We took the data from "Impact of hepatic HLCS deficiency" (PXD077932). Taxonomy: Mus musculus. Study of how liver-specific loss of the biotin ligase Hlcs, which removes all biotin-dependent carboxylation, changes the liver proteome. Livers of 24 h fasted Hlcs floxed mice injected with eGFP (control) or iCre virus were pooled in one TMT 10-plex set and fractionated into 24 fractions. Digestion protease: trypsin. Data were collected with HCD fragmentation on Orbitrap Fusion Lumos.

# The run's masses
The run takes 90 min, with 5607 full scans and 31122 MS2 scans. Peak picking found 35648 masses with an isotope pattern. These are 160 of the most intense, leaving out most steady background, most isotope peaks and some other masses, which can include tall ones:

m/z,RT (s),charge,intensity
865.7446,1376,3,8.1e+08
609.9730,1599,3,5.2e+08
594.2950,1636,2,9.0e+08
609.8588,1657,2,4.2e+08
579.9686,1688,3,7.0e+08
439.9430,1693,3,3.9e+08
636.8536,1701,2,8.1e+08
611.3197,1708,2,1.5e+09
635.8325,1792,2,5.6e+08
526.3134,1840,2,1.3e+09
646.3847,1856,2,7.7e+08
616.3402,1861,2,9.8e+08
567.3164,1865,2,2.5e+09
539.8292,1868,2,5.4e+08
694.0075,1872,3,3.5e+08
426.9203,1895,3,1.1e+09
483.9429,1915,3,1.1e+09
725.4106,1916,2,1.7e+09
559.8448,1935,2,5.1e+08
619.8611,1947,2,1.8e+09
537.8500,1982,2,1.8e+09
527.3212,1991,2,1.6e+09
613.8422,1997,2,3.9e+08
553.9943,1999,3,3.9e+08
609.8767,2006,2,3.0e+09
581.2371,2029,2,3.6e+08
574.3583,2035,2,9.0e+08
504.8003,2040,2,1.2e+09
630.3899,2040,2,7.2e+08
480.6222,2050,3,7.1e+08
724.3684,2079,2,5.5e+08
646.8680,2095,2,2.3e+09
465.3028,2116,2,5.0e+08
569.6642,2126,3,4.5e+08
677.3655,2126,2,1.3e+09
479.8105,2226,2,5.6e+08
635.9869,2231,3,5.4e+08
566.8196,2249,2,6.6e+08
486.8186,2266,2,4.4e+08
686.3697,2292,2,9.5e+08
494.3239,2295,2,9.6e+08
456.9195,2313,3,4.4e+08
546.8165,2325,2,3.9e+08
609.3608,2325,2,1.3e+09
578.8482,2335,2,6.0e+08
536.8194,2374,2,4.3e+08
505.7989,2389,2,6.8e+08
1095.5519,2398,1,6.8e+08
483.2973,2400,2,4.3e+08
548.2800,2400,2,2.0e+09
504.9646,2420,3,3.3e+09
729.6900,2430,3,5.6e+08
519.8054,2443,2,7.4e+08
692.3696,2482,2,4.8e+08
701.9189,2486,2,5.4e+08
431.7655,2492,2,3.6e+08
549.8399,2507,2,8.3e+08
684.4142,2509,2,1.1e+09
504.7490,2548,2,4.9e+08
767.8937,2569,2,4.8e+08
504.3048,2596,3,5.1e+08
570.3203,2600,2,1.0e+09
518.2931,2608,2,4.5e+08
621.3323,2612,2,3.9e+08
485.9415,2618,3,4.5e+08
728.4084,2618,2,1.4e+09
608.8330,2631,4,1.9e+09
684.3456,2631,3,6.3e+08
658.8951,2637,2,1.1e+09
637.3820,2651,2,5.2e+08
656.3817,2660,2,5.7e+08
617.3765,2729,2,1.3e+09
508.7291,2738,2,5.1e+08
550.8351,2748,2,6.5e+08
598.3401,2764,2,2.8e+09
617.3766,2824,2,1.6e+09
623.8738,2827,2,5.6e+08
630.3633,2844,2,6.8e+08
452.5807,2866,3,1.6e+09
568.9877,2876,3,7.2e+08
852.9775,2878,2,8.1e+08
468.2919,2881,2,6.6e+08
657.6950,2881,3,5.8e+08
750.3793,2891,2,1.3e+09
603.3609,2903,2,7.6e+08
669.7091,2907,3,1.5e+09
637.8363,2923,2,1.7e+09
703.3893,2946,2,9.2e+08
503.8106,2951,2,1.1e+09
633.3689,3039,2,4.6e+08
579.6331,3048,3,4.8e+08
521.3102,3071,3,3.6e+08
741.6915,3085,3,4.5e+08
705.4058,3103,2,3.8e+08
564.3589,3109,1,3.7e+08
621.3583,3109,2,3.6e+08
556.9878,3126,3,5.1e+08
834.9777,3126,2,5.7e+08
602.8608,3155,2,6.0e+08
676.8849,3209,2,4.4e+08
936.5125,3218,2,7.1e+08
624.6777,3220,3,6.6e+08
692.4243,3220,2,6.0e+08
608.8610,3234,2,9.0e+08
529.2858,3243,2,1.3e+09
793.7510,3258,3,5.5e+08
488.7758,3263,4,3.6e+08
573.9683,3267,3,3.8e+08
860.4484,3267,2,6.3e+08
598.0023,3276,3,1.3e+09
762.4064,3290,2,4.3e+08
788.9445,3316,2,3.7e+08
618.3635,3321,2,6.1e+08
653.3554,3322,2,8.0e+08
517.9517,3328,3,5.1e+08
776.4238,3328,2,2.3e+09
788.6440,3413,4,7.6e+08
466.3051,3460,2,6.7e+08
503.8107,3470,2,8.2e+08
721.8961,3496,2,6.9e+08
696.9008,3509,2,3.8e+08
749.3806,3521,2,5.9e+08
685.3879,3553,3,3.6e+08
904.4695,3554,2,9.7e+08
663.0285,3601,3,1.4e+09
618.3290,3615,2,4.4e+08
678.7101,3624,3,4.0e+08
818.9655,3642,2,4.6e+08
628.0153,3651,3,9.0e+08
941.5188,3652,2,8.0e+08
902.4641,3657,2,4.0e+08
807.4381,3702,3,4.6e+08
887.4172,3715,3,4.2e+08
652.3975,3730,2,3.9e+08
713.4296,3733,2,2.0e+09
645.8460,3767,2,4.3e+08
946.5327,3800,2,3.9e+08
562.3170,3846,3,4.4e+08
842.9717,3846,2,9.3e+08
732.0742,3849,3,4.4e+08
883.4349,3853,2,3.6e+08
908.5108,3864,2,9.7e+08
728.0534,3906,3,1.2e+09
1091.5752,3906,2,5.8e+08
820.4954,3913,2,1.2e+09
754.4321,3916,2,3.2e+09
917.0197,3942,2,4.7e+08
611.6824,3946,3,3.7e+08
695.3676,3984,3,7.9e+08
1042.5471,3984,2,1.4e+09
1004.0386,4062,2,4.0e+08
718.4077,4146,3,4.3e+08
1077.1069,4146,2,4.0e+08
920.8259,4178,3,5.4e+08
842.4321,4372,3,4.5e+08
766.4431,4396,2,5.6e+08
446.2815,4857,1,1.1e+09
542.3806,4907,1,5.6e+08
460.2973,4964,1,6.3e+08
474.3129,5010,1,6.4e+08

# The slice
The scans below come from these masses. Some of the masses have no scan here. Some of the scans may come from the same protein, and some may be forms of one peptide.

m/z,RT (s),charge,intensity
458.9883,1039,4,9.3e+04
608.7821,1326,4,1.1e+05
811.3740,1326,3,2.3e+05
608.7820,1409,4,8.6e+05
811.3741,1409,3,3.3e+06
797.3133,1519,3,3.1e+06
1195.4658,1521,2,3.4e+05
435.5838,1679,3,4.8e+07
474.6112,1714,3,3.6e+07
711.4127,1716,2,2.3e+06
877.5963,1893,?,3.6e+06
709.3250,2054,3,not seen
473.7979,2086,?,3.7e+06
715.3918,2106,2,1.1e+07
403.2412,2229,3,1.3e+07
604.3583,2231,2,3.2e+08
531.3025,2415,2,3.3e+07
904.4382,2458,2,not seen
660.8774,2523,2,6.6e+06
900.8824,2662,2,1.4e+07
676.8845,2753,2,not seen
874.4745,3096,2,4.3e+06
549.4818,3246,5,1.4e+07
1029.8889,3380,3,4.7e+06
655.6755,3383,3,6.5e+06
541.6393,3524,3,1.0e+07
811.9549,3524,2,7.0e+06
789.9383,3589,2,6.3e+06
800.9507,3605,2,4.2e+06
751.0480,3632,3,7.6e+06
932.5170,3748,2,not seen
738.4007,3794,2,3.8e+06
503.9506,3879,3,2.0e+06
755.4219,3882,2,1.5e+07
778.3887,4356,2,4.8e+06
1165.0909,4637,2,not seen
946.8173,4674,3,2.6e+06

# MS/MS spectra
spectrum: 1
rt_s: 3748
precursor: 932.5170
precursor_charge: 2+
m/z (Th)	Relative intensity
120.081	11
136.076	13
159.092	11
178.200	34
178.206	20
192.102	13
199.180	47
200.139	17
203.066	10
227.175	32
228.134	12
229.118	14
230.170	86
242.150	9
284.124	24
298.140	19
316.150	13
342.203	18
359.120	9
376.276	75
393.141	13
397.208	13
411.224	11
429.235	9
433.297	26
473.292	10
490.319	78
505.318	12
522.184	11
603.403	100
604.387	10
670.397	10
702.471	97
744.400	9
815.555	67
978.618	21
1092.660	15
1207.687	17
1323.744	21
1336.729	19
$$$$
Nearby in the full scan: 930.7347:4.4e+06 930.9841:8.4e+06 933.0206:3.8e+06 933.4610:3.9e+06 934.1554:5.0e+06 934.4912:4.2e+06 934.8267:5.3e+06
Fragment annotation:
immonium Y: 136.076
a2: 199.180
int LN-CO: 200.139
int DS: 203.066
b2: 227.175
int LN: 228.134
int LD: 229.118
intact tag: 230.170
int LDS-H2O: 298.140
int LDS: 316.150
b3: 342.203
int EDN: 359.120
y1: 376.276
int DNY: 393.141
b4-H2O: 411.224
b4: 429.235
y2-NH3: 473.292
y2: 490.319
int EDNY: 522.184
y3: 603.403
y4: 702.471
y5: 815.555
y6: 978.618
y7: 1092.660
y8: 1207.687
y9: 1336.729
Likeliest peptide: ILDSVEDNYIVLNK(tmt) - 99%
Source protein: Insulin receptor (Insr, P15208)

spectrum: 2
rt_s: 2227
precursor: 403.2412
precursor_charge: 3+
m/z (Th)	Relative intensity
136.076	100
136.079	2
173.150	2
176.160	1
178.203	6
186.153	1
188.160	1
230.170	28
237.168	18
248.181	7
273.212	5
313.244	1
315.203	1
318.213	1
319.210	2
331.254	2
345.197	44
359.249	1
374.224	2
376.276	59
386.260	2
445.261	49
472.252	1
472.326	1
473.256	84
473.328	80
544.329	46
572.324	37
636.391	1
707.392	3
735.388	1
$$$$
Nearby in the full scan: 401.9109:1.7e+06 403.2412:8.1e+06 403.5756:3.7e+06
Fragment annotation:
immonium Y: 136.076
intact tag: 230.170
y2++: 237.168
b1: 345.197
y1-NH3: 359.249
a2: 374.224
y1: 376.276
a3: 445.261
b3: 473.256
y2: 473.328
a4: 544.329
b4: 572.324
y3: 636.391
a5: 707.392
b5: 735.388
Likeliest peptide: (tmt)-N(deam)GAVYPK(tmt) - 98%
Source protein: Galactose mutarotase (Galm, Q8K157)

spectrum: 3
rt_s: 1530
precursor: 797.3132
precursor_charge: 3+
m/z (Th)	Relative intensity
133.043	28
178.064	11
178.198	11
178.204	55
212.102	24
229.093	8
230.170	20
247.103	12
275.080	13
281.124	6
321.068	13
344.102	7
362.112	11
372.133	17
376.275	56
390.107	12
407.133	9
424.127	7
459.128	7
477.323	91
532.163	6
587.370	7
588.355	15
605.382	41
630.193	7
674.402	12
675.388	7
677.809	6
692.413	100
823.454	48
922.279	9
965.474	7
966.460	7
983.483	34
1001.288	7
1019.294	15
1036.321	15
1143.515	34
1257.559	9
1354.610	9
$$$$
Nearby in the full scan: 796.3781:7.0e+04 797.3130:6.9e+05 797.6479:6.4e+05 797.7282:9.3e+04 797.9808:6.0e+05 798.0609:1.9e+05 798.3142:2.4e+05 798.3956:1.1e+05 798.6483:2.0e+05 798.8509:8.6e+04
Fragment annotation:
immonium C(cam): 133.043
int NP: 212.102
int NN: 229.093
intact tag: 230.170
int NC(cam): 275.080
int C(cam)C(cam): 321.068
a4: 362.112
int PNC(cam): 372.133
y1: 376.275
b4: 390.107
y2: 477.323
int PNC(cam)C(cam): 532.163
y3-H2O: 587.370
y3-NH3: 588.355
y3: 605.382
y4-H2O: 674.402
y4-NH3: 675.388
y9++: 677.809
y4: 692.413
y5: 823.454
b10: 922.279
y6-H2O: 965.474
y6-NH3: 966.460
y6: 983.483
b11-NH3: 1019.294
b11: 1036.321
y7: 1143.515
y8: 1257.559
y9: 1354.610
Likeliest peptide: DGGC(cam)C(cam)GGSGNNPNC(cam)C(cam)MSQTK(tmt) - 99%
Source protein: Xanthine dehydrogenase/oxidase (Xdh, Q00519)

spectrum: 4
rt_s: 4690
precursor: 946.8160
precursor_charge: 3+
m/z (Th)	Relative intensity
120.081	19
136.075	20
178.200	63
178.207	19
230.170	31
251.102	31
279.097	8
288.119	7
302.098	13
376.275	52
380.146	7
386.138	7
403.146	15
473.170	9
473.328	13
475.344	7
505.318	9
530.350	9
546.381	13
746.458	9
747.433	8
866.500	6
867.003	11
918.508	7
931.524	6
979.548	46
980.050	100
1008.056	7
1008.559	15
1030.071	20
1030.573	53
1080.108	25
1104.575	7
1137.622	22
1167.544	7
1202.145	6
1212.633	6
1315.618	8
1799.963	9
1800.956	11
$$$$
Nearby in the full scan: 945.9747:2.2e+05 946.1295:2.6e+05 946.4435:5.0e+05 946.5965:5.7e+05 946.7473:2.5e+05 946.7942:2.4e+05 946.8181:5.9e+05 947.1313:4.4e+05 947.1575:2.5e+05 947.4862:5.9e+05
Fragment annotation:
immonium F: 120.081
immonium Y: 136.075
intact tag: 230.170
a2: 251.102
b2: 279.097
int TGE: 288.119
int GED: 302.098
y1: 376.275
b3: 380.146
int TGED: 403.146
y2: 475.344
y3: 546.381
y5: 746.458
y14++: 866.500
y14++ 13C: 867.003
y7: 918.508
y16++: 979.548
y16++ 13C: 980.050
y17++: 1030.071
Likeliest peptide: DYTGEDVTPENFLAVLRGDAEAVK(tmt) - 90%
Source protein: Legumain (Lgmn, O89017)

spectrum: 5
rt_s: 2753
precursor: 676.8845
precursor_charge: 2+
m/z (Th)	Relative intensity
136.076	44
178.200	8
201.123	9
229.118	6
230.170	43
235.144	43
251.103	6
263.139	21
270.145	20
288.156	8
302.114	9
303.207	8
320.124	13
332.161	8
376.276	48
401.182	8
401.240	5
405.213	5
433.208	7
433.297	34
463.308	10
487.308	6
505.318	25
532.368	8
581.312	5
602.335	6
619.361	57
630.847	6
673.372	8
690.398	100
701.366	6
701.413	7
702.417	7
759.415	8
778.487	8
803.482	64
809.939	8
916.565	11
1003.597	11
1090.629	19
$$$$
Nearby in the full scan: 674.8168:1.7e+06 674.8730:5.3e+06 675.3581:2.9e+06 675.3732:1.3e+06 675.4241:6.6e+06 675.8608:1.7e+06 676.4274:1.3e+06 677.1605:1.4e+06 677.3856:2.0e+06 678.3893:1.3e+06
Fragment annotation:
immonium Y: 136.076
int SL: 201.123
intact tag: 230.170
a2: 235.144
int YS: 251.103
b2: 263.139
int SSL-H2O: 270.145
int SSL: 288.156
b3-H2O: 332.161
y1: 376.276
int SSLL: 401.240
y2-H2O: 487.308
y2: 505.318
y3-NH3: 602.335
y3: 619.361
y4-NH3: 673.372
y4: 690.398
y5: 803.482
y6: 916.565
y7: 1003.597
y8: 1090.629
Likeliest peptide: VYSSLLANEK(tmt) - 99%
Source protein: Ubiquitin-protein ligase E3A (Ube3a, O08759)

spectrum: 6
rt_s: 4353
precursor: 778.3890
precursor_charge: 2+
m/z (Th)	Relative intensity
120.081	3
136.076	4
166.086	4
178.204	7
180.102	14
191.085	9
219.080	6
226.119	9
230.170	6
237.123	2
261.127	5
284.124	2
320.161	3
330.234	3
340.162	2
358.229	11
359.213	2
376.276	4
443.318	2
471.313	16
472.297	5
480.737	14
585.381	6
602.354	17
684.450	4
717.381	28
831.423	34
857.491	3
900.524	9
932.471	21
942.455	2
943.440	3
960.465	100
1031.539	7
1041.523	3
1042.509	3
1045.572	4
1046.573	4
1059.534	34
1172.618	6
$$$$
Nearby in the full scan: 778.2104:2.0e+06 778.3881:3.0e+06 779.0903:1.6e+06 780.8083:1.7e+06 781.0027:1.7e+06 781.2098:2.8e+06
Fragment annotation:
immonium F: 120.081
y1: 166.086
int M(ox)A-CO: 191.085
int M(ox)A: 219.080
intact tag: 230.170
y2: 237.123
int LM(ox): 261.127
y3-CH4SO: 320.161
a1: 330.234
b1: 358.229
a2: 443.318
b2: 471.313
b3: 602.354
b4: 717.381
b5: 831.423
a6: 932.471
b6-H2O: 942.455
b6-NH3: 943.440
b6: 960.465
a7: 1031.539
b7-H2O: 1041.523
b7-NH3: 1042.509
b7: 1059.534
b8: 1172.618
Likeliest peptide: (tmt)-QLMDNEVLM(ox)AF - 99%
Source protein: Microsomal glutathione S-transferase 1 (Mgst1, Q91VS7)

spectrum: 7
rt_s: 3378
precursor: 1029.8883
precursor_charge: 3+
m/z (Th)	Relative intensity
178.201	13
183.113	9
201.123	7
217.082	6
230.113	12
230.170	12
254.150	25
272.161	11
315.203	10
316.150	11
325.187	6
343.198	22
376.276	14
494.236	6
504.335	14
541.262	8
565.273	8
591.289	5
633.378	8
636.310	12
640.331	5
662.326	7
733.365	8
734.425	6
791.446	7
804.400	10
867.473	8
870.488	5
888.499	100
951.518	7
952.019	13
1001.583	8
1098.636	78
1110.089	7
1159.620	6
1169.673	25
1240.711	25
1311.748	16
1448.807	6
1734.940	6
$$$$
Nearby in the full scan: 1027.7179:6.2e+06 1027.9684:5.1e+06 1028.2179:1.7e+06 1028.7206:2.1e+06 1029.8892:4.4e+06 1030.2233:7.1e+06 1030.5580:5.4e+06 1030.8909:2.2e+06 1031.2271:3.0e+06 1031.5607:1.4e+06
Fragment annotation:
b2-H2O: 183.113
b2: 201.123
int SE: 217.082
int QT: 230.113
intact tag: 230.170
b3-H2O: 254.150
b3: 272.161
a4: 315.203
int SEV: 316.150
b4-H2O: 325.187
b4: 343.198
y1: 376.276
int PSTHA: 494.236
y2: 504.335
int PSTHAA: 565.273
int PAPSTH: 591.289
y3: 633.378
y4: 734.425
y5: 791.446
y15++: 867.473
b9: 870.488
y6: 888.499
y17++: 951.518
y17++ 13C: 952.019
y7: 1001.583
y8: 1098.636
y9: 1169.673
y10: 1240.711
y11: 1311.748
y12: 1448.807
Likeliest peptide: LSAAISEVVSQTPAPSTHAAAPLPGTEQK(tmt) - 99%
Source protein: Calpastatin (Cast, P51125)

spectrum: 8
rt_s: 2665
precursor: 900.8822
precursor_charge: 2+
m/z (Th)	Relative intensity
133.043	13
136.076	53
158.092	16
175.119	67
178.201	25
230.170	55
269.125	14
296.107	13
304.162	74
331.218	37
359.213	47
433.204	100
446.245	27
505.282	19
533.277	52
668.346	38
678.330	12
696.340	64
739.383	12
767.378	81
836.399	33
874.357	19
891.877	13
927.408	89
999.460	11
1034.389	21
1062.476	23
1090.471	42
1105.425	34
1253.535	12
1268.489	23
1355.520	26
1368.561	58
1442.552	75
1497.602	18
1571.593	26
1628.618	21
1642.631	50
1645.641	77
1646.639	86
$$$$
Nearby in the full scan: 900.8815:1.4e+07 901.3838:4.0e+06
Fragment annotation:
immonium C(cam): 133.043
immonium Y: 136.076
y1-NH3: 158.092
y1: 175.119
intact tag: 230.170
y2: 304.162
a1: 331.218
b1: 359.213
y3: 433.204
b2: 446.245
a3: 505.282
b3: 533.277
a4: 668.346
b4-H2O: 678.330
b4: 696.340
a5: 739.383
b5: 767.378
y6: 874.357
precursor-H2O++: 891.877
b6: 927.408
y7: 1034.389
a7: 1062.476
b7: 1090.471
y8: 1105.425
b8: 1253.535
y9: 1268.489
y10: 1355.520
b9: 1368.561
y11: 1442.552
b10: 1497.602
Likeliest peptide: (tmt)-ESSYAC(cam)YYDEER - 99%
Source protein: Legumain (Lgmn, O89017)

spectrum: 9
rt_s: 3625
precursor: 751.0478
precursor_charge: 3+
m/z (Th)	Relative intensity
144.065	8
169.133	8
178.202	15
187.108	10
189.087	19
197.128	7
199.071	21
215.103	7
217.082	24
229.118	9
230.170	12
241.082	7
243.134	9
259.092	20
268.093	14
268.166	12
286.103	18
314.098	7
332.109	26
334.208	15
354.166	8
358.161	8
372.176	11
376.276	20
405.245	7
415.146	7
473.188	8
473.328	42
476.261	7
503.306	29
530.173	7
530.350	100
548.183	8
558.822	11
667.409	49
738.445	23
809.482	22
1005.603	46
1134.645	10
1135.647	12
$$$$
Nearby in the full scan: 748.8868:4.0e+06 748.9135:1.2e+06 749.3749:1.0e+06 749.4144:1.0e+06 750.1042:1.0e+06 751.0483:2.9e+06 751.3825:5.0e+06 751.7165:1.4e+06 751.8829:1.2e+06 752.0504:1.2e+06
Fragment annotation:
int PV-CO: 169.133
int DV-CO: 187.108
a2: 189.087
int PV: 197.128
b2-H2O: 199.071
int DV: 215.103
b2: 217.082
int VE: 229.118
intact tag: 230.170
int EE-H2O: 241.082
int EL: 243.134
int EE: 259.092
int PVA: 268.166
b3-H2O: 286.103
int SED-H2O: 314.098
int SED: 332.109
y4++: 334.208
int EEL-H2O: 354.166
int VEE: 358.161
int EEL: 372.176
y1: 376.276
y6++: 405.245
b4-H2O: 415.146
int EDVE: 473.188
y2: 473.328
int PVAAH: 476.261
y8++: 503.306
b5-H2O: 530.173
y3: 530.350
b5: 548.183
y9-H2O++: 558.822
y4: 667.409
y5: 738.445
y6: 809.482
y8: 1005.603
y9: 1134.645
y9 13C: 1135.647
Likeliest peptide: DTSEDVEELVEPVAAHGPK(tmt) - 99%
Source protein: 26S proteasome non-ATPase regulatory subunit 1 (Psmd1, Q3TXS7)

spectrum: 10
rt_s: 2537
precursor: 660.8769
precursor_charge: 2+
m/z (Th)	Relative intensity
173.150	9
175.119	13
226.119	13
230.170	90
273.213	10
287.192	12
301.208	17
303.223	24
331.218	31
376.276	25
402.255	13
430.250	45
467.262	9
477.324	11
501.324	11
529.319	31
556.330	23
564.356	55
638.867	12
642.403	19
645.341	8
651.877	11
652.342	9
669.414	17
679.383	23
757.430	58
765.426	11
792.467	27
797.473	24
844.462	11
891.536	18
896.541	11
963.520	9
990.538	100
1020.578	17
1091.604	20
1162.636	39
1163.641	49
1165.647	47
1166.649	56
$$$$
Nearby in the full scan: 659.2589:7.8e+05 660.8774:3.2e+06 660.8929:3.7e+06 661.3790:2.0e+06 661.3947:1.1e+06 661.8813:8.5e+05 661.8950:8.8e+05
Fragment annotation:
y1: 175.119
intact tag: 230.170
a1: 303.223
b1: 331.218
int PQIQ: 467.262
b3: 556.330
precursor-H2O++: 651.877
y5: 652.342
b4: 669.414
y6: 765.426
b5: 797.473
b6: 896.541
y8: 990.538
Likeliest peptide: (tmt)-TPQIQVYSR - 99%
Source protein: Beta-2-microglobulin (B2m, P01887)
Likely co-fragmented peptide: (tmt)-AEVLDSTK(tmt) (2+, m/z 660.89): y1 376.276, b2 430.250, y2 477.324, b3 529.319, y3 564.356, b4 642.403, y4 679.383, b5 757.430, y5 792.467, b6 844.462, y6 891.536, y7 1020.578

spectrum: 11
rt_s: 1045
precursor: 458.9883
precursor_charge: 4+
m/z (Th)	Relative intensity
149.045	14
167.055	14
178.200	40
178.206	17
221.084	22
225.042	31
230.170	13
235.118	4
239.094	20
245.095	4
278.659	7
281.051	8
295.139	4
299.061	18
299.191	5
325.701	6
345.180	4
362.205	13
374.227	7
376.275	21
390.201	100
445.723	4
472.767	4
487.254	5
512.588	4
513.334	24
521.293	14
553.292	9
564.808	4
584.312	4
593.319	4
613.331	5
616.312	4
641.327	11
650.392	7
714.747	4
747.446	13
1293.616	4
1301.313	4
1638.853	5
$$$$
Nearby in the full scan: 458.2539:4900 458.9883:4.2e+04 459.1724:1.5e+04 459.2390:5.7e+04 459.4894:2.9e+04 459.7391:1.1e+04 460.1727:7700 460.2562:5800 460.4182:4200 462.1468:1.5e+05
Fragment annotation:
intact tag: 230.170
int PH: 235.118
int PM(ox): 245.095
y3++: 325.701
a1: 362.205
y4++: 374.227
y1: 376.275
b1: 390.201
b2: 487.254
y2: 513.334
y7-CH4SO++: 521.293
y7++: 553.292
b3: 584.312
a4: 613.331
y9-H2O++: 616.312
b4: 641.327
y3: 650.392
y4: 747.446
Likeliest peptide: (tmt)-C(cam)PPGSPM(ox)NPHHK(tmt) - 99%
Source protein: Endothelin-converting enzyme 1 (Ece1, Q4PZA2)

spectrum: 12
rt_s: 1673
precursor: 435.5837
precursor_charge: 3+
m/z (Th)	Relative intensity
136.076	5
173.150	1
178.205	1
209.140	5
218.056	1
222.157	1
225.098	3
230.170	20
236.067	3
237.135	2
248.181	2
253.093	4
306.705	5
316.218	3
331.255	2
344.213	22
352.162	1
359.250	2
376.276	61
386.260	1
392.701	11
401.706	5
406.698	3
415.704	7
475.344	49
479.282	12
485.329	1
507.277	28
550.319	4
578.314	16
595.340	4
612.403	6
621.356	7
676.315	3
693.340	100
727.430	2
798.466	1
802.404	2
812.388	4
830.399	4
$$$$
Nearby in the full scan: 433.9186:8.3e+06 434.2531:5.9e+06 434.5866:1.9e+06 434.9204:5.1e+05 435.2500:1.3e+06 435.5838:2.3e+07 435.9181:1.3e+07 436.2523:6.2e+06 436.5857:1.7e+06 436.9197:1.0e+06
Fragment annotation:
immonium Y: 136.076
int HV-CO: 209.140
int DH-CO: 225.098
intact tag: 230.170
int HV: 237.135
int DH: 253.093
y3++: 306.705
a1: 316.218
b1: 344.213
int DHV: 352.162
y1-NH3: 359.250
y1: 376.276
b5-H2O++: 406.698
b5++: 415.704
y2: 475.344
a2: 479.282
b2: 507.277
a3: 550.319
b3: 578.314
y3: 612.403
b4-NH3: 676.315
b4: 693.340
y4: 727.430
y5: 798.466
a5: 802.404
b5-H2O: 812.388
b5: 830.399
Likeliest peptide: (tmt)-NYADHVK(tmt) - 99%
Source protein: Oxaloacetate tautomerase FAHD1, mitochondrial (Fahd1, Q8R0F8)

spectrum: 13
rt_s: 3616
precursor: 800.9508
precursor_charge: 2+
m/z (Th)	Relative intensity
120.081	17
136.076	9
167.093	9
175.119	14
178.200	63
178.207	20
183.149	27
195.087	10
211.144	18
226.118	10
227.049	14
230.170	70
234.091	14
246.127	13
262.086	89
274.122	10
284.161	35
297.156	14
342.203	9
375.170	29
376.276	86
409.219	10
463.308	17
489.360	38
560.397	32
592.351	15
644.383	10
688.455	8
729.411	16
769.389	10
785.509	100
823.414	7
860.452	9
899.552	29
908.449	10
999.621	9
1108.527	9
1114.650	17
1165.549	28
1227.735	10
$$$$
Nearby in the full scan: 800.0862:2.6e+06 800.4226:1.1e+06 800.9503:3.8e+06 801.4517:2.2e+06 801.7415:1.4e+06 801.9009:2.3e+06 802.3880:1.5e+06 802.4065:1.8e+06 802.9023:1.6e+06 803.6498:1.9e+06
Fragment annotation:
int PQ: 226.118
intact tag: 230.170
a2: 234.091
int C(cam)I-CO: 246.127
b2: 262.086
int C(cam)I: 274.122
int PQA: 297.156
int ILD: 342.203
b3: 375.170
y1: 376.276
y2: 489.360
y3: 560.397
y4: 688.455
y5: 785.509
y6: 899.552
Likeliest peptide: TC(cam)ILDVNPQALK(tmt) - 99%
Source protein: Protein PALS2 (Pals2, Q9JLB0)

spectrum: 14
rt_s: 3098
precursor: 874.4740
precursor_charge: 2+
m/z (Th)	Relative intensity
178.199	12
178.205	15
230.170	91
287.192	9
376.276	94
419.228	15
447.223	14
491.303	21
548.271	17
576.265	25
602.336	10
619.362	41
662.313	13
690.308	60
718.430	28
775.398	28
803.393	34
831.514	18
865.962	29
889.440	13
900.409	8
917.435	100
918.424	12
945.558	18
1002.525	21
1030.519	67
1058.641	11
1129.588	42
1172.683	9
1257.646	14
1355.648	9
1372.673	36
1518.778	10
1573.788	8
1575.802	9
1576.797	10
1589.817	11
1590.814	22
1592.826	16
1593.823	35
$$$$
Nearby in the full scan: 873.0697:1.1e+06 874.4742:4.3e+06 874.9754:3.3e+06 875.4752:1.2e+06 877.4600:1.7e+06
Fragment annotation:
intact tag: 230.170
b1: 287.192
y1: 376.276
a2: 419.228
b2: 447.223
y2: 491.303
a3: 548.271
b3: 576.265
y3-NH3: 602.336
y3: 619.362
a4: 662.313
b4: 690.308
y4: 718.430
a5: 775.398
b5: 803.393
y5: 831.514
precursor-NH3++: 865.962
a6: 889.440
b6-NH3: 900.409
b6: 917.435
y6: 945.558
a7: 1002.525
b7: 1030.519
y7: 1058.641
b8: 1129.588
y8: 1172.683
b9: 1257.646
b10-NH3: 1355.648
b10: 1372.673
Likeliest peptide: (tmt)-GC(cam)ENLNLVQDK(tmt) - 99%
Source protein: FMR1-interacting protein NUFIP2 (Nufip2, Q5F2E7)

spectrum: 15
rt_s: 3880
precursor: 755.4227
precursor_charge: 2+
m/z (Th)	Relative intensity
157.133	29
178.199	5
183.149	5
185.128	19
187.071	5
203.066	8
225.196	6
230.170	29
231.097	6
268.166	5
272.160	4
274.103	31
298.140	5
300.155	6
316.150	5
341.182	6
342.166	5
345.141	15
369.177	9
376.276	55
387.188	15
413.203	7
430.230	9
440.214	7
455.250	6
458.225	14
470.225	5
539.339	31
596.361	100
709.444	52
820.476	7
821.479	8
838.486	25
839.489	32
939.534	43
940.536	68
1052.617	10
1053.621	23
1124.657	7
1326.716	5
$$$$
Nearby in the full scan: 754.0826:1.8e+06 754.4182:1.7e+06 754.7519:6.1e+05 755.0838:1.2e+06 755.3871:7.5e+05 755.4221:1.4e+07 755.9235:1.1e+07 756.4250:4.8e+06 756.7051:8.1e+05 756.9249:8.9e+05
Fragment annotation:
a2: 157.133
b2: 185.128
int DA: 187.071
int SD: 203.066
intact tag: 230.170
int TE: 231.097
b3: 272.160
int SDA: 274.103
int LSD-H2O: 298.140
int DAL: 300.155
int LSD: 316.150
b4-H2O: 369.177
y1: 376.276
b4: 387.188
a5: 430.230
b5-H2O: 440.214
b5: 458.225
y2: 539.339
y3: 596.361
y4: 709.444
y5-H2O: 820.476
y5-H2O 13C: 821.479
y5: 838.486
y6: 939.534
y7: 1052.617
Likeliest peptide: ALSDALTELGYK(tmt) - 99%
Source protein: Serine hydroxymethyltransferase, cytosolic (Shmt1, P50431)

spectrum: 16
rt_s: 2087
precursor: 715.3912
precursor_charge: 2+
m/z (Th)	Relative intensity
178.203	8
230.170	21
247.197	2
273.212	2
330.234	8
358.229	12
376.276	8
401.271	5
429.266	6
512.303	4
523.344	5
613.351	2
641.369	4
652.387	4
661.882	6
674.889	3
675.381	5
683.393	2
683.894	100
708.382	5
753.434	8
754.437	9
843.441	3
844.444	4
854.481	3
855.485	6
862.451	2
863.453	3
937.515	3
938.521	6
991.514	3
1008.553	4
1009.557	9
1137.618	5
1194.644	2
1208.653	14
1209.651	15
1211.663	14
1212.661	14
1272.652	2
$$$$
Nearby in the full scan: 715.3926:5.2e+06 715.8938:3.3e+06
Fragment annotation:
intact tag: 230.170
a1: 330.234
b1: 358.229
y1: 376.276
a2: 401.271
b2: 429.266
b3-CH4SO: 512.303
y2: 523.344
b4-CH4SO: 613.351
y3: 652.387
precursor-CH4SO++: 683.393
y4: 753.434
b6-CH4SO: 843.441
y5: 854.481
y6-CH4SO: 937.515
y7-CH4SO: 1008.553
Likeliest peptide: (tmt)-QAM(ox)TTEFK(tmt) - 99%
Source protein: Serine hydroxymethyltransferase, cytosolic (Shmt1, P50431)

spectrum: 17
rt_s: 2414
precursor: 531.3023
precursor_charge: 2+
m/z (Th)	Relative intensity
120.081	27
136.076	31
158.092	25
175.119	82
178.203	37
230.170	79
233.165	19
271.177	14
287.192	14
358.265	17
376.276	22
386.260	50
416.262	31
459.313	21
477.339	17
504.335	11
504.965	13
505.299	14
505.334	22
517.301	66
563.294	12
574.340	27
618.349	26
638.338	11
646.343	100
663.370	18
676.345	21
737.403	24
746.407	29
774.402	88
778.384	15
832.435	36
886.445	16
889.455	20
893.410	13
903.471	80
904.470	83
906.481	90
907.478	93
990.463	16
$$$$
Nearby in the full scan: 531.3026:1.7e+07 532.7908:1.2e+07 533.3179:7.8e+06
Fragment annotation:
y1-NH3: 158.092
y1: 175.119
intact tag: 230.170
y2-NH3: 271.177
b1: 287.192
a2: 358.265
b2: 386.260
y3: 416.262
b3: 517.301
a4: 618.349
b4: 646.343
y5: 676.345
a5: 746.407
b5: 774.402
Likeliest peptide: (tmt)-GVMEQLR - 99%
Source protein: Xanthine dehydrogenase/oxidase (Xdh, Q00519)

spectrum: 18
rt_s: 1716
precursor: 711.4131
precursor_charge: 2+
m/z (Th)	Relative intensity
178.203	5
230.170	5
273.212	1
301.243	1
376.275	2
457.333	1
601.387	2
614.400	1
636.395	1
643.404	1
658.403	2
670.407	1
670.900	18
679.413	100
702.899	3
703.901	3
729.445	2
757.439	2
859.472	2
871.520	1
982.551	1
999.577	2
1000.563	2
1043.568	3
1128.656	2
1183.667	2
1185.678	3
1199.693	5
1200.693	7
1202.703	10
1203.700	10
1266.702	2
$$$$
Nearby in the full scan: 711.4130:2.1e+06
Fragment annotation:
intact tag: 230.170
y1: 376.275
y4-CH4SO: 601.387
precursor-CH4SO++: 679.413
precursor-NH3++: 702.899
a4: 729.445
b4: 757.439
y6-CH4SO: 859.472
b7-CH4SO: 982.551
Likeliest peptide: (tmt)-LREEAAM(ox)K(tmt) - 90%
Source protein: Protein FAM162A (Fam162a, Q9D6U8)

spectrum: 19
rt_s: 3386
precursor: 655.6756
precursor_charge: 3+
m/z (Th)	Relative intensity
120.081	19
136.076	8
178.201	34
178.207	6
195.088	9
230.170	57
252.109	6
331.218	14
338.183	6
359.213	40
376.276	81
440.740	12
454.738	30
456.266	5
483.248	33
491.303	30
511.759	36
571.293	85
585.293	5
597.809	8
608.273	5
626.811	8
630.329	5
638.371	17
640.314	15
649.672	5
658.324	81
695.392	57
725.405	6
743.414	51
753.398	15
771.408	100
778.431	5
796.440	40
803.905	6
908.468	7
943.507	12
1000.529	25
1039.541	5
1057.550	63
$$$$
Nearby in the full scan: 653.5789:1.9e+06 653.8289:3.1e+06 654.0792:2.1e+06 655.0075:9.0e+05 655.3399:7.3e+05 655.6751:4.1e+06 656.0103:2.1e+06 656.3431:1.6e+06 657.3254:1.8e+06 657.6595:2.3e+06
Fragment annotation:
immonium F: 120.081
int HG: 195.088
intact tag: 230.170
int HGG: 252.109
a1: 331.218
int SLH: 338.183
b1: 359.213
y1: 376.276
b6++: 454.738
b2: 456.266
b7++: 483.248
y2: 491.303
b8++: 511.759
b3: 571.293
b9++: 585.293
y9++: 597.809
b10-H2O++: 626.811
a4: 630.329
y3: 638.371
b4-H2O: 640.314
precursor-H2O+++: 649.672
b4: 658.324
y4: 695.392
a5: 743.414
b5-H2O: 753.398
b5: 771.408
y5-H2O: 778.431
y5: 796.440
y13++: 803.905
b6: 908.468
y6: 943.507
y7: 1000.529
y8-H2O: 1039.541
y8: 1057.550
Likeliest peptide: (tmt)-EPN(deam)SLHGGFTGFDK(tmt) - 99%
Source protein: Galactose mutarotase (Galm, Q8K157)

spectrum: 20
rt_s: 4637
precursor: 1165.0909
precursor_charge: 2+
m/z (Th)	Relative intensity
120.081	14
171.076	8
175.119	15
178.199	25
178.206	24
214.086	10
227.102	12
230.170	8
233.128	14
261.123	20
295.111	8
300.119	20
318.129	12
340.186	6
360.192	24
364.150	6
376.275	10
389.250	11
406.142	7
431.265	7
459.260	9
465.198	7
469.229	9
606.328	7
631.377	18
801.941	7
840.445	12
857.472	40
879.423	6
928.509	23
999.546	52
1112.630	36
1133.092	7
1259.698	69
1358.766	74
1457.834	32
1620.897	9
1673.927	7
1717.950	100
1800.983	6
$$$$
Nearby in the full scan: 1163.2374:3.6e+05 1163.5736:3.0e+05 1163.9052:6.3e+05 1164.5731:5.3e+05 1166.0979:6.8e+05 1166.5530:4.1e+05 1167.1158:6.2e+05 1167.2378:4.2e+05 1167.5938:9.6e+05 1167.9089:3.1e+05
Fragment annotation:
immonium F: 120.081
b2-H2O: 171.076
y1: 175.119
int PE: 227.102
int PY-CO: 233.128
int PY: 261.123
int FM(ox): 295.111
b3-H2O: 300.119
b3: 318.129
int PEL: 340.186
int PYV: 360.192
int SEF: 364.150
y3: 389.250
int VFIA: 431.265
int PYVV: 459.260
b4: 465.198
int PELE: 469.229
int PYVVF: 606.328
y5: 631.377
y14-H2O++: 801.941
y7-NH3: 840.445
y7: 857.472
y8: 928.509
y9: 999.546
y10: 1112.630
precursor-CH4SO++: 1133.092
y11: 1259.698
y12: 1358.766
y13: 1457.834
y14: 1620.897
y15: 1717.950
y16-CH4SO: 1800.983
Likeliest peptide: TSEFM(ox)PYVVFIAAPELETLR - 99%
Source protein: Protein PALS2 (Pals2, Q9JLB0)

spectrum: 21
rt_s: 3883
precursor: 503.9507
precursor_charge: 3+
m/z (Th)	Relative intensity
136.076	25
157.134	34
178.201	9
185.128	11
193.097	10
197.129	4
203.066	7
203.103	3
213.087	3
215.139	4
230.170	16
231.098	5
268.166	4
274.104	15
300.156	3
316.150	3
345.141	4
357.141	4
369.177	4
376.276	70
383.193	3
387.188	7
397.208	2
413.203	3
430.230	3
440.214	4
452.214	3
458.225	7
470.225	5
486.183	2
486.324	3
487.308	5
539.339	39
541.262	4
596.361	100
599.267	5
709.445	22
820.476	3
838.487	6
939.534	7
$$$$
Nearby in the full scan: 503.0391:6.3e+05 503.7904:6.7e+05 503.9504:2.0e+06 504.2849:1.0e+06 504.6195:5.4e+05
The same neutral mass as scan 15, at another charge and at about the same time. The peaks in common include scan 15's b4, b5, y1, y2, y3, y4, y5 and y6.
Fragment annotation:
immonium Y: 136.076
a2: 157.134
b2: 185.128
int LT-H2O: 197.129
int SD: 203.066
int TE-CO: 203.103
int TE-H2O: 213.087
int LT: 215.139
intact tag: 230.170
int TE: 231.098
int SDA: 274.104
int DAL: 300.156
int LSD: 316.150
b4-H2O: 369.177
y1: 376.276
b4: 387.188
a5: 430.230
b5-H2O: 440.214
b5: 458.225
y2: 539.339
y3: 596.361
y4: 709.445
y5-H2O: 820.476
y5: 838.487
y6: 939.534
Likeliest peptide: ALSDALTELGYK(tmt) - 99%
Source protein: Serine hydroxymethyltransferase, cytosolic (Shmt1, P50431)

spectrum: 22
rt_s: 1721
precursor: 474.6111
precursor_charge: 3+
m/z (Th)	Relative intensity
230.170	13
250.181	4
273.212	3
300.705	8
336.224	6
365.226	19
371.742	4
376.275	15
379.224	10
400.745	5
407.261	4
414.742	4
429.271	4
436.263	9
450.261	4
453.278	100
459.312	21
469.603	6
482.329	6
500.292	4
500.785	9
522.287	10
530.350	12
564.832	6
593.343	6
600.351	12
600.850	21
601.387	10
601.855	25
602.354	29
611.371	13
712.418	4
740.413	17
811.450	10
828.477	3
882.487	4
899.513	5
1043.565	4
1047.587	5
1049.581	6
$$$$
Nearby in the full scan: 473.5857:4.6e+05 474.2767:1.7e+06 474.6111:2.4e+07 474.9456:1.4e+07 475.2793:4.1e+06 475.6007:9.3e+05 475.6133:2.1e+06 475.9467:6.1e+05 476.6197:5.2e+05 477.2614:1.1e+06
Fragment annotation:
intact tag: 230.170
b2++: 250.181
y1: 376.275
b4++: 379.224
b5++: 414.742
b6++: 450.261
precursor-CH4SO+++: 453.278
y2-CH4SO: 459.312
b2-NH3: 482.329
y3-CH4SO: 530.350
y4-CH4SO: 601.387
b3-NH3: 611.371
b4-NH3: 740.413
b5-NH3: 811.450
b5: 828.477
b6-NH3: 882.487
b6: 899.513
Likeliest peptide: (tmt)-LREEAAM(ox)K(tmt) - 99%
Source protein: Protein FAM162A (Fam162a, Q9D6U8)

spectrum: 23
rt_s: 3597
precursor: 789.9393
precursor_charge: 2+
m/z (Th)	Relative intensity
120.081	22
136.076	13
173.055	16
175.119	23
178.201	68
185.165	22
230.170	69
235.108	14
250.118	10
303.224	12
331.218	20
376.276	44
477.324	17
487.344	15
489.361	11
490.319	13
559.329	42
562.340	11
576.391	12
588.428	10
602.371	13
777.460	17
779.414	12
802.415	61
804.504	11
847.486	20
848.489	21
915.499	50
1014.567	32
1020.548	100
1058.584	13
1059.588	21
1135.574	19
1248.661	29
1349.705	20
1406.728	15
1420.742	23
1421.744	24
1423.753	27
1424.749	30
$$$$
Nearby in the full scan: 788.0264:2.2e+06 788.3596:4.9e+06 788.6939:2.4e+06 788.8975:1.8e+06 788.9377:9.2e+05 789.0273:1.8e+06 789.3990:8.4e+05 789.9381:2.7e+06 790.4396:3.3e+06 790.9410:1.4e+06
Fragment annotation:
immonium Y: 136.076
int DG: 173.055
y1: 175.119
intact tag: 230.170
a1: 303.224
b1: 331.218
b3: 559.329
y6: 777.460
b6: 802.415
b7: 915.499
b8: 1014.567
y9: 1020.548
y10: 1135.574
y11: 1248.661
Likeliest peptide: (tmt)-TLDGGELVINYR - 99%
Source protein: Galactose mutarotase (Galm, Q8K157)

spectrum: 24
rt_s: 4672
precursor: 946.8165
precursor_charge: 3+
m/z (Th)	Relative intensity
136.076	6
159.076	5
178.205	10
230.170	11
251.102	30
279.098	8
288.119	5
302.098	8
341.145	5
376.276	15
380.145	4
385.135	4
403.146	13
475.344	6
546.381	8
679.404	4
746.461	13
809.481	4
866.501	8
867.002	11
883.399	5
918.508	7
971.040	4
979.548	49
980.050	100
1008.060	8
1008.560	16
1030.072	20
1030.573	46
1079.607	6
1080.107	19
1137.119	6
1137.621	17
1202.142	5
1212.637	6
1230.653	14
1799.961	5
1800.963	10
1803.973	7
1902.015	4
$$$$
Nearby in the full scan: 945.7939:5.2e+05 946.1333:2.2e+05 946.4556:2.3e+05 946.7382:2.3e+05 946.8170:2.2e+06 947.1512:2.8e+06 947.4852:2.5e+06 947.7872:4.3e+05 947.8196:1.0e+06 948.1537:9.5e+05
The same precursor as scan 4 and at about the same time. Shared peaks include that scan's y1, y2, y3, y5, y7, y14++, y16++ and y17++.
Fragment annotation:
immonium Y: 136.076
intact tag: 230.170
a2: 251.102
b2: 279.098
int TGE: 288.119
int GED: 302.098
int PEN: 341.145
y1: 376.276
b3: 380.145
int TGED: 403.146
y2: 475.344
y3: 546.381
y11++: 679.404
y5: 746.461
y13++: 809.481
y14++: 866.501
y14++ 13C: 867.002
y7: 918.508
y16-NH3++: 971.040
y16++: 979.548
y16++ 13C: 980.050
y17++: 1030.072
y17++ 13C: 1030.573
y18++: 1079.607
y19++: 1137.119
Likeliest peptide: DYTGEDVTPENFLAVLRGDAEAVK(tmt) - 99%
Source protein: Legumain (Lgmn, O89017)

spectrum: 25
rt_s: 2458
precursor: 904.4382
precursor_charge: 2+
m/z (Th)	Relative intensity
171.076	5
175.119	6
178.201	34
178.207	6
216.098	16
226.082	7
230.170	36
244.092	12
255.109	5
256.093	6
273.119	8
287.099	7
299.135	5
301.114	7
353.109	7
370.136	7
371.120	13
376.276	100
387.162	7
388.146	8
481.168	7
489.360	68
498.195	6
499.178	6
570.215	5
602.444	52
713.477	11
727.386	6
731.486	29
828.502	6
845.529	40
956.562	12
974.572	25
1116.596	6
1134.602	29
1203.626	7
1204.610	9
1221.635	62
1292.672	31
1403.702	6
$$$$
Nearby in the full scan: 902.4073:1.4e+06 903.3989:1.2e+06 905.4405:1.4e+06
Fragment annotation:
b2: 216.098
intact tag: 230.170
int DQ: 244.092
b3-H2O: 255.109
b3-NH3: 256.093
b3: 273.119
int NGD: 287.099
int GDQ: 301.114
b4-H2O: 370.136
b4-NH3: 371.120
y1: 376.276
b4: 388.146
y2: 489.360
b5-H2O: 498.195
b5-NH3: 499.178
b6-NH3: 570.215
y3: 602.444
y4-H2O: 713.477
y4: 731.486
y5-NH3: 828.502
y5: 845.529
y6-H2O: 956.562
y6: 974.572
y7-H2O: 1116.596
y7: 1134.602
y8-H2O: 1203.626
y8-NH3: 1204.610
y8: 1221.635
y9: 1292.672
y10-NH3: 1403.702
Likeliest peptide: TNGDQASC(cam)ENELLK(tmt) - 99%
Source protein: Insulin receptor (Insr, P15208)

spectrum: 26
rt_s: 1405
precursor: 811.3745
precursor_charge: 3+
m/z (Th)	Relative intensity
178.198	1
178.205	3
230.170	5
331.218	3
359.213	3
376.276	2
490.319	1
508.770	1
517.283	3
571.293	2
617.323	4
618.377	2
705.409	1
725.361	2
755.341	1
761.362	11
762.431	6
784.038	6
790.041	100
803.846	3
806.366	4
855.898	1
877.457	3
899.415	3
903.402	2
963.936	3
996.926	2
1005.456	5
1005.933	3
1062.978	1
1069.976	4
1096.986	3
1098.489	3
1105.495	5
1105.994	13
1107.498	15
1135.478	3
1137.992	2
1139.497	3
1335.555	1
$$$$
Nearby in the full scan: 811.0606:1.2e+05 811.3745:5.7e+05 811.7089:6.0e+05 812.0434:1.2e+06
Fragment annotation:
intact tag: 230.170
a1: 331.218
b1: 359.213
y1: 376.276
y2: 490.319
y8-NH3++: 508.770
y8++: 517.283
b3-CH4SO: 571.293
y10++: 617.323
y4: 618.377
y5: 705.409
y12++: 725.361
y6: 762.431
precursor-CH4SO+++: 790.041
y14++: 855.898
y7: 877.457
y15++: 899.415
y16++: 963.936
b8-CH4SO: 1135.478
b10-CH4SO: 1335.555
Likeliest peptide: (tmt)-EM(ox)ESC(cam)TSEAERDGSGANK(tmt) - 99%
Source protein: Proline dehydrogenase 1, mitochondrial (Prodh, Q9WU79)

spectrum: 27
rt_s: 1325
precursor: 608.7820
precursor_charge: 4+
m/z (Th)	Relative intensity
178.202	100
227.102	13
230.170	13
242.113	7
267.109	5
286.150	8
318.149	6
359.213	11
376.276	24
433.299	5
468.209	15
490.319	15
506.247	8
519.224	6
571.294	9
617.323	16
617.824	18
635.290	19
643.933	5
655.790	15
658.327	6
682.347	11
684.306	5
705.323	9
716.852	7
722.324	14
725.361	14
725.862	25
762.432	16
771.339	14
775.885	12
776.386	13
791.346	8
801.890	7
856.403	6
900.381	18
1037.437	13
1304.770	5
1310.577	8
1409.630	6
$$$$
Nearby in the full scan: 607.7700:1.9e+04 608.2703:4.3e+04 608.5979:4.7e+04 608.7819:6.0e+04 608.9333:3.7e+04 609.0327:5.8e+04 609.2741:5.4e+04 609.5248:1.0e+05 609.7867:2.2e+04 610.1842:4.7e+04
Same neutral mass as scan 26, in a different charge state. Recurring here: that scan's b1, y1, y2, y6, y10++ and y12++.
Fragment annotation:
intact tag: 230.170
b1: 359.213
y1: 376.276
y2: 490.319
b2: 506.247
b3-CH4SO: 571.294
y10++: 617.323
y10++ 13C: 617.824
b3: 635.290
b4-CH4SO: 658.327
y12-NH3++: 716.852
b4: 722.324
y12++: 725.361
y6: 762.432
y13++: 775.885
y13++ 13C: 776.386
Likeliest peptide: (tmt)-EM(ox)ESC(cam)TSEAERDGSGANK(tmt) - 99%
Source protein: Proline dehydrogenase 1, mitochondrial (Prodh, Q9WU79)

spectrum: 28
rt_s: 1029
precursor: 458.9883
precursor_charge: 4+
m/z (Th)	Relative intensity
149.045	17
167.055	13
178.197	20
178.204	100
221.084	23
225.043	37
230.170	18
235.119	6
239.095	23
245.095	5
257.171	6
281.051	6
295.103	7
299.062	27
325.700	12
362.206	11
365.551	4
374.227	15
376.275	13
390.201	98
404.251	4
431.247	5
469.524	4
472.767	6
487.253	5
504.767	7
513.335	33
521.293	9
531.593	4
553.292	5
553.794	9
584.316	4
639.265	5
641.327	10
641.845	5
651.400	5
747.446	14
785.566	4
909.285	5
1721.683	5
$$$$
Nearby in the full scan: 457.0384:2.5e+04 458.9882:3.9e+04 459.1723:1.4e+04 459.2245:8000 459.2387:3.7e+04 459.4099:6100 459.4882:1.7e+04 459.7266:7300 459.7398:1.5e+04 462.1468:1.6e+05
The same precursor as scan 11 and at about the same time. Recurring here: scan 11's b2, b4, y1, y2, y3++, y4, y4++ and y7++.
Fragment annotation:
intact tag: 230.170
y2++: 257.171
y3++: 325.700
a1: 362.206
y4++: 374.227
y1: 376.275
b1: 390.201
y5++: 431.247
y6-CH4SO++: 472.767
b2: 487.253
y6++: 504.767
y2: 513.335
y7-CH4SO++: 521.293
y7++: 553.292
b4: 641.327
y4: 747.446
Likeliest peptide: (tmt)-C(cam)PPGSPM(ox)NPHHK(tmt) - 99%
Source protein: Endothelin-converting enzyme 1 (Ece1, Q4PZA2)

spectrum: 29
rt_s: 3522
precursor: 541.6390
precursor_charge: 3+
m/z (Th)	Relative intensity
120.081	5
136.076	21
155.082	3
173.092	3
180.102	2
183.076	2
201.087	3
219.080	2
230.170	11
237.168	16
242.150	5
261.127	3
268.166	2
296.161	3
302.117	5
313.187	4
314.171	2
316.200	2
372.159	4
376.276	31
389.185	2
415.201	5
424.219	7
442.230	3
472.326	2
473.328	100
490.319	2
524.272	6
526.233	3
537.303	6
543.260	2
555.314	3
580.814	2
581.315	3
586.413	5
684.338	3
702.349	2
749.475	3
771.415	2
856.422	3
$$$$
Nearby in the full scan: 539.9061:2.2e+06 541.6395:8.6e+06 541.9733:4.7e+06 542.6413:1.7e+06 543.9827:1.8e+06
Fragment annotation:
immonium Y: 136.076
a2: 173.092
b2-H2O: 183.076
b2: 201.087
int M(ox)A: 219.080
intact tag: 230.170
y2++: 237.168
int LQ: 242.150
int LM(ox): 261.127
b3-H2O: 296.161
int ALQ: 313.187
b3: 314.171
y1: 376.276
int QLM(ox): 389.185
b4-H2O: 424.219
b4: 442.230
y2: 473.328
b5-H2O: 537.303
b5: 555.314
y3: 586.413
b6-H2O: 684.338
b6: 702.349
y4: 749.475
b8-H2O: 856.422
Likeliest peptide: EALQLM(ox)ATYLPK(tmt) - 99%
Source protein: 26S proteasome non-ATPase regulatory subunit 1 (Psmd1, Q3TXS7)

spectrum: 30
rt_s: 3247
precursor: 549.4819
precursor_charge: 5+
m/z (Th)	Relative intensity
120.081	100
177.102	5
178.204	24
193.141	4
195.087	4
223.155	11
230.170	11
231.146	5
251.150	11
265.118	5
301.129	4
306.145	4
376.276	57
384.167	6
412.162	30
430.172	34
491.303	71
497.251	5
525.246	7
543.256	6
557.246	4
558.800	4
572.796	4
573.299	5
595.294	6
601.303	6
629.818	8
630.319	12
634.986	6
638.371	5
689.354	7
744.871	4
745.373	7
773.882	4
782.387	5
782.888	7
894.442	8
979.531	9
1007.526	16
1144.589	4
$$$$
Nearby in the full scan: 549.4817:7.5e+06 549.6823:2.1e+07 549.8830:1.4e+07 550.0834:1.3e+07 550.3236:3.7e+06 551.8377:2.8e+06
Relative to scan 19, this peptide measures about 778.37 Da heavier. Shared peaks include scan 19's y1, y2 and y3.
Fragment annotation:
immonium F: 120.081
int HG: 195.087
int HL-CO: 223.155
intact tag: 230.170
int HL: 251.150
a2: 265.118
int YH: 301.129
int GFT: 306.145
y1: 376.276
b3-H2O: 412.162
b3: 430.172
y2: 491.303
b4-H2O: 525.246
b4: 543.256
y3: 638.371
y11-NH3++: 689.354
Likeliest peptide: EYHLPVNREPNSLHGGFTGFDK(tmt) - 60%; or something else - 40%
Source protein: Galactose mutarotase (Galm, Q8K157), if the peptide is right

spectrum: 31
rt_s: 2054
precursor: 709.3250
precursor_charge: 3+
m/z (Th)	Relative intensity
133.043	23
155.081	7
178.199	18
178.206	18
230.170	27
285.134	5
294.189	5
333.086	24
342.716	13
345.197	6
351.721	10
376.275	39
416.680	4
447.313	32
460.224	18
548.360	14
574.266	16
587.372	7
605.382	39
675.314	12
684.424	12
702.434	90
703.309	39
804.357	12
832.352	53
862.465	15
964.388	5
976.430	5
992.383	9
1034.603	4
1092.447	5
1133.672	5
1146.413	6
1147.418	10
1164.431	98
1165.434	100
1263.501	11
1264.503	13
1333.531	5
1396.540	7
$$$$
Fragment annotation:
immonium C(cam): 133.043
int PG: 155.081
intact tag: 230.170
y4-H2O++: 294.189
int C(cam)GD: 333.086
y5-H2O++: 342.716
b1: 345.197
y5++: 351.721
y1: 376.275
y2: 447.313
b2: 460.224
y3: 548.360
b3: 574.266
y4-H2O: 587.372
y4: 605.382
a4: 675.314
y5-H2O: 684.424
y5: 702.434
b4: 703.309
a5: 804.357
b5: 832.352
y6: 862.465
a6: 964.388
b6: 992.383
b8-H2O: 1146.413
b8-H2O 13C: 1147.418
b8: 1164.431
b8 13C: 1165.434
b9: 1263.501
b9 13C: 1264.503
Likeliest peptide: (tmt)-DDNEEC(cam)GDVC(cam)PGTAK(tmt) picked at isotope +1 - 99%
Source protein: Insulin receptor (Insr, P15208)

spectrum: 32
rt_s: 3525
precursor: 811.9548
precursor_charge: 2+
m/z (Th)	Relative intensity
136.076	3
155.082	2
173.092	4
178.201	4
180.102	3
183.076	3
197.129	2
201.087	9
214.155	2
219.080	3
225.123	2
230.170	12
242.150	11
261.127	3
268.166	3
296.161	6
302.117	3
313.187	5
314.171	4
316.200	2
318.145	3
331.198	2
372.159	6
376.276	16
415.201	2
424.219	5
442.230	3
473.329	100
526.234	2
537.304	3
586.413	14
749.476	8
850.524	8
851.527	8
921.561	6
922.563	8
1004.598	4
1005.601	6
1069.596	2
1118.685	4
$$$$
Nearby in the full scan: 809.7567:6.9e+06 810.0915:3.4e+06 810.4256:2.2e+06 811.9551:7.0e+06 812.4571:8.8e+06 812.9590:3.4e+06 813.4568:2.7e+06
The same neutral mass as scan 29, in a different charge state and at about the same time. Recurring here: that scan's b2, b3, b4, y1, y2, y3 and y4.
Fragment annotation:
immonium Y: 136.076
a2: 173.092
b2-H2O: 183.076
b2: 201.087
int LQ-CO: 214.155
int M(ox)A: 219.080
intact tag: 230.170
int LQ: 242.150
int LM(ox): 261.127
b3-H2O: 296.161
int ALQ: 313.187
b3: 314.171
y1: 376.276
b4-H2O: 424.219
b4: 442.230
y2: 473.329
b5-H2O: 537.304
y3: 586.413
y4: 749.476
y5: 850.524
y5 13C: 851.527
y6: 921.561
y7-CH4SO: 1004.598
Likeliest peptide: EALQLM(ox)ATYLPK(tmt) - 99%
Source protein: 26S proteasome non-ATPase regulatory subunit 1 (Psmd1, Q3TXS7)

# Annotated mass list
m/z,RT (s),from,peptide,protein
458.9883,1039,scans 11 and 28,(tmt)-C(cam)PPGSPM(ox)NPHHK(tmt),Ece1
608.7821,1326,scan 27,(tmt)-EM(ox)ESC(cam)TSEAERDGSGANK(tmt),Prodh
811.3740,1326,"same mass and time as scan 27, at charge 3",(tmt)-EM(ox)ESC(cam)TSEAERDGSGANK(tmt),Prodh
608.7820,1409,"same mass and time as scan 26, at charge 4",(tmt)-EM(ox)ESC(cam)TSEAERDGSGANK(tmt),Prodh
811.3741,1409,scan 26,(tmt)-EM(ox)ESC(cam)TSEAERDGSGANK(tmt),Prodh
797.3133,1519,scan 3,DGGC(cam)C(cam)GGSGNNPNC(cam)C(cam)MSQTK(tmt),Xdh
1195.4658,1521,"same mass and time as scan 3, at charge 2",DGGC(cam)C(cam)GGSGNNPNC(cam)C(cam)MSQTK(tmt),Xdh
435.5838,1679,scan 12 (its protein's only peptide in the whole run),(tmt)-NYADHVK(tmt),Fahd1 (rests on one peptide)
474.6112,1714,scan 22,(tmt)-LREEAAM(ox)K(tmt),Fam162a
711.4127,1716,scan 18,(tmt)-LREEAAM(ox)K(tmt),Fam162a
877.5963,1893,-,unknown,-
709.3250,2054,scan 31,(tmt)-DDNEEC(cam)GDVC(cam)PGTAK(tmt) picked at isotope +1,Insr
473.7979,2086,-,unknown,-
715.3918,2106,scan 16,(tmt)-QAM(ox)TTEFK(tmt),Shmt1
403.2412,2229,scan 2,(tmt)-N(deam)GAVYPK(tmt),Galm
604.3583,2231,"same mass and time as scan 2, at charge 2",(tmt)-N(deam)GAVYPK(tmt),Galm
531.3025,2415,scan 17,(tmt)-GVMEQLR,Xdh
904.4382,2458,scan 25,TNGDQASC(cam)ENELLK(tmt),Insr
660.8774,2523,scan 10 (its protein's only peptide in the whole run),(tmt)-TPQIQVYSR,B2m (rests on one peptide)
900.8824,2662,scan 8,(tmt)-ESSYAC(cam)YYDEER,Lgmn
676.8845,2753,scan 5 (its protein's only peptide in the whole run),VYSSLLANEK(tmt),Ube3a (rests on one peptide)
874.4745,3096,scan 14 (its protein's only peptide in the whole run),(tmt)-GC(cam)ENLNLVQDK(tmt),Nufip2 (rests on one peptide)
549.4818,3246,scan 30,EYHLPVNREPNSLHGGFTGFDK(tmt) (uncertain),"Galm, if the peptide is right"
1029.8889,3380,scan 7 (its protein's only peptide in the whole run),LSAAISEVVSQTPAPSTHAAAPLPGTEQK(tmt),Cast (rests on one peptide)
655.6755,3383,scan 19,(tmt)-EPN(deam)SLHGGFTGFDK(tmt),Galm
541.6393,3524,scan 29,EALQLM(ox)ATYLPK(tmt),Psmd1
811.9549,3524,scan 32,EALQLM(ox)ATYLPK(tmt),Psmd1
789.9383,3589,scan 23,(tmt)-TLDGGELVINYR,Galm
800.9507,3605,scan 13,TC(cam)ILDVNPQALK(tmt),Pals2
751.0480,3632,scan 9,DTSEDVEELVEPVAAHGPK(tmt),Psmd1
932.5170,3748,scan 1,ILDSVEDNYIVLNK(tmt),Insr
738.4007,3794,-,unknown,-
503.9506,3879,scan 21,ALSDALTELGYK(tmt),Shmt1
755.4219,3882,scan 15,ALSDALTELGYK(tmt),Shmt1
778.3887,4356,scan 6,(tmt)-QLMDNEVLM(ox)AF,Mgst1
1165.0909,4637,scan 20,TSEFM(ox)PYVVFIAAPELETLR,Pals2
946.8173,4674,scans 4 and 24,DYTGEDVTPENFLAVLRGDAEAVK(tmt),Lgmn

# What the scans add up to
- Scans 1, 25 and 31: 3 peptides of Insulin receptor (Insr, P15208). These scans cover residues 163-191 and 488-501 of its 1372 residues.
- Scans 2, 19 and 23: 3 peptides of Galactose mutarotase (Galm, Q8K157). These scans cover residues 102-115, 151-162 and 294-300 of its 342 residues. Scan 30 may belong here too.
- Scans 3 and 17: 2 peptides of Xanthine dehydrogenase/oxidase (Xdh, Q00519). These scans cover residues 168-187 and 331-337 of its 1335 residues.
- Scans 4, 8 and 24: 2 peptides of Legumain (Lgmn, O89017). These scans cover residues 104-127 and 216-227 of its 435 residues.
- Scans 9, 29 and 32: 2 peptides of 26S proteasome non-ATPase regulatory subunit 1 (Psmd1, Q3TXS7). These scans cover residues 418-429 and 916-934 of its 953 residues.
- Scans 13 and 20: 2 peptides of Protein PALS2 (Pals2, Q9JLB0). These scans cover residues 444-455 and 459-478 of its 553 residues.
- Scans 15, 16 and 21: 2 peptides of Serine hydroxymethyltransferase, cytosolic (Shmt1, P50431). These scans cover residues 312-319 and 331-342 of its 478 residues.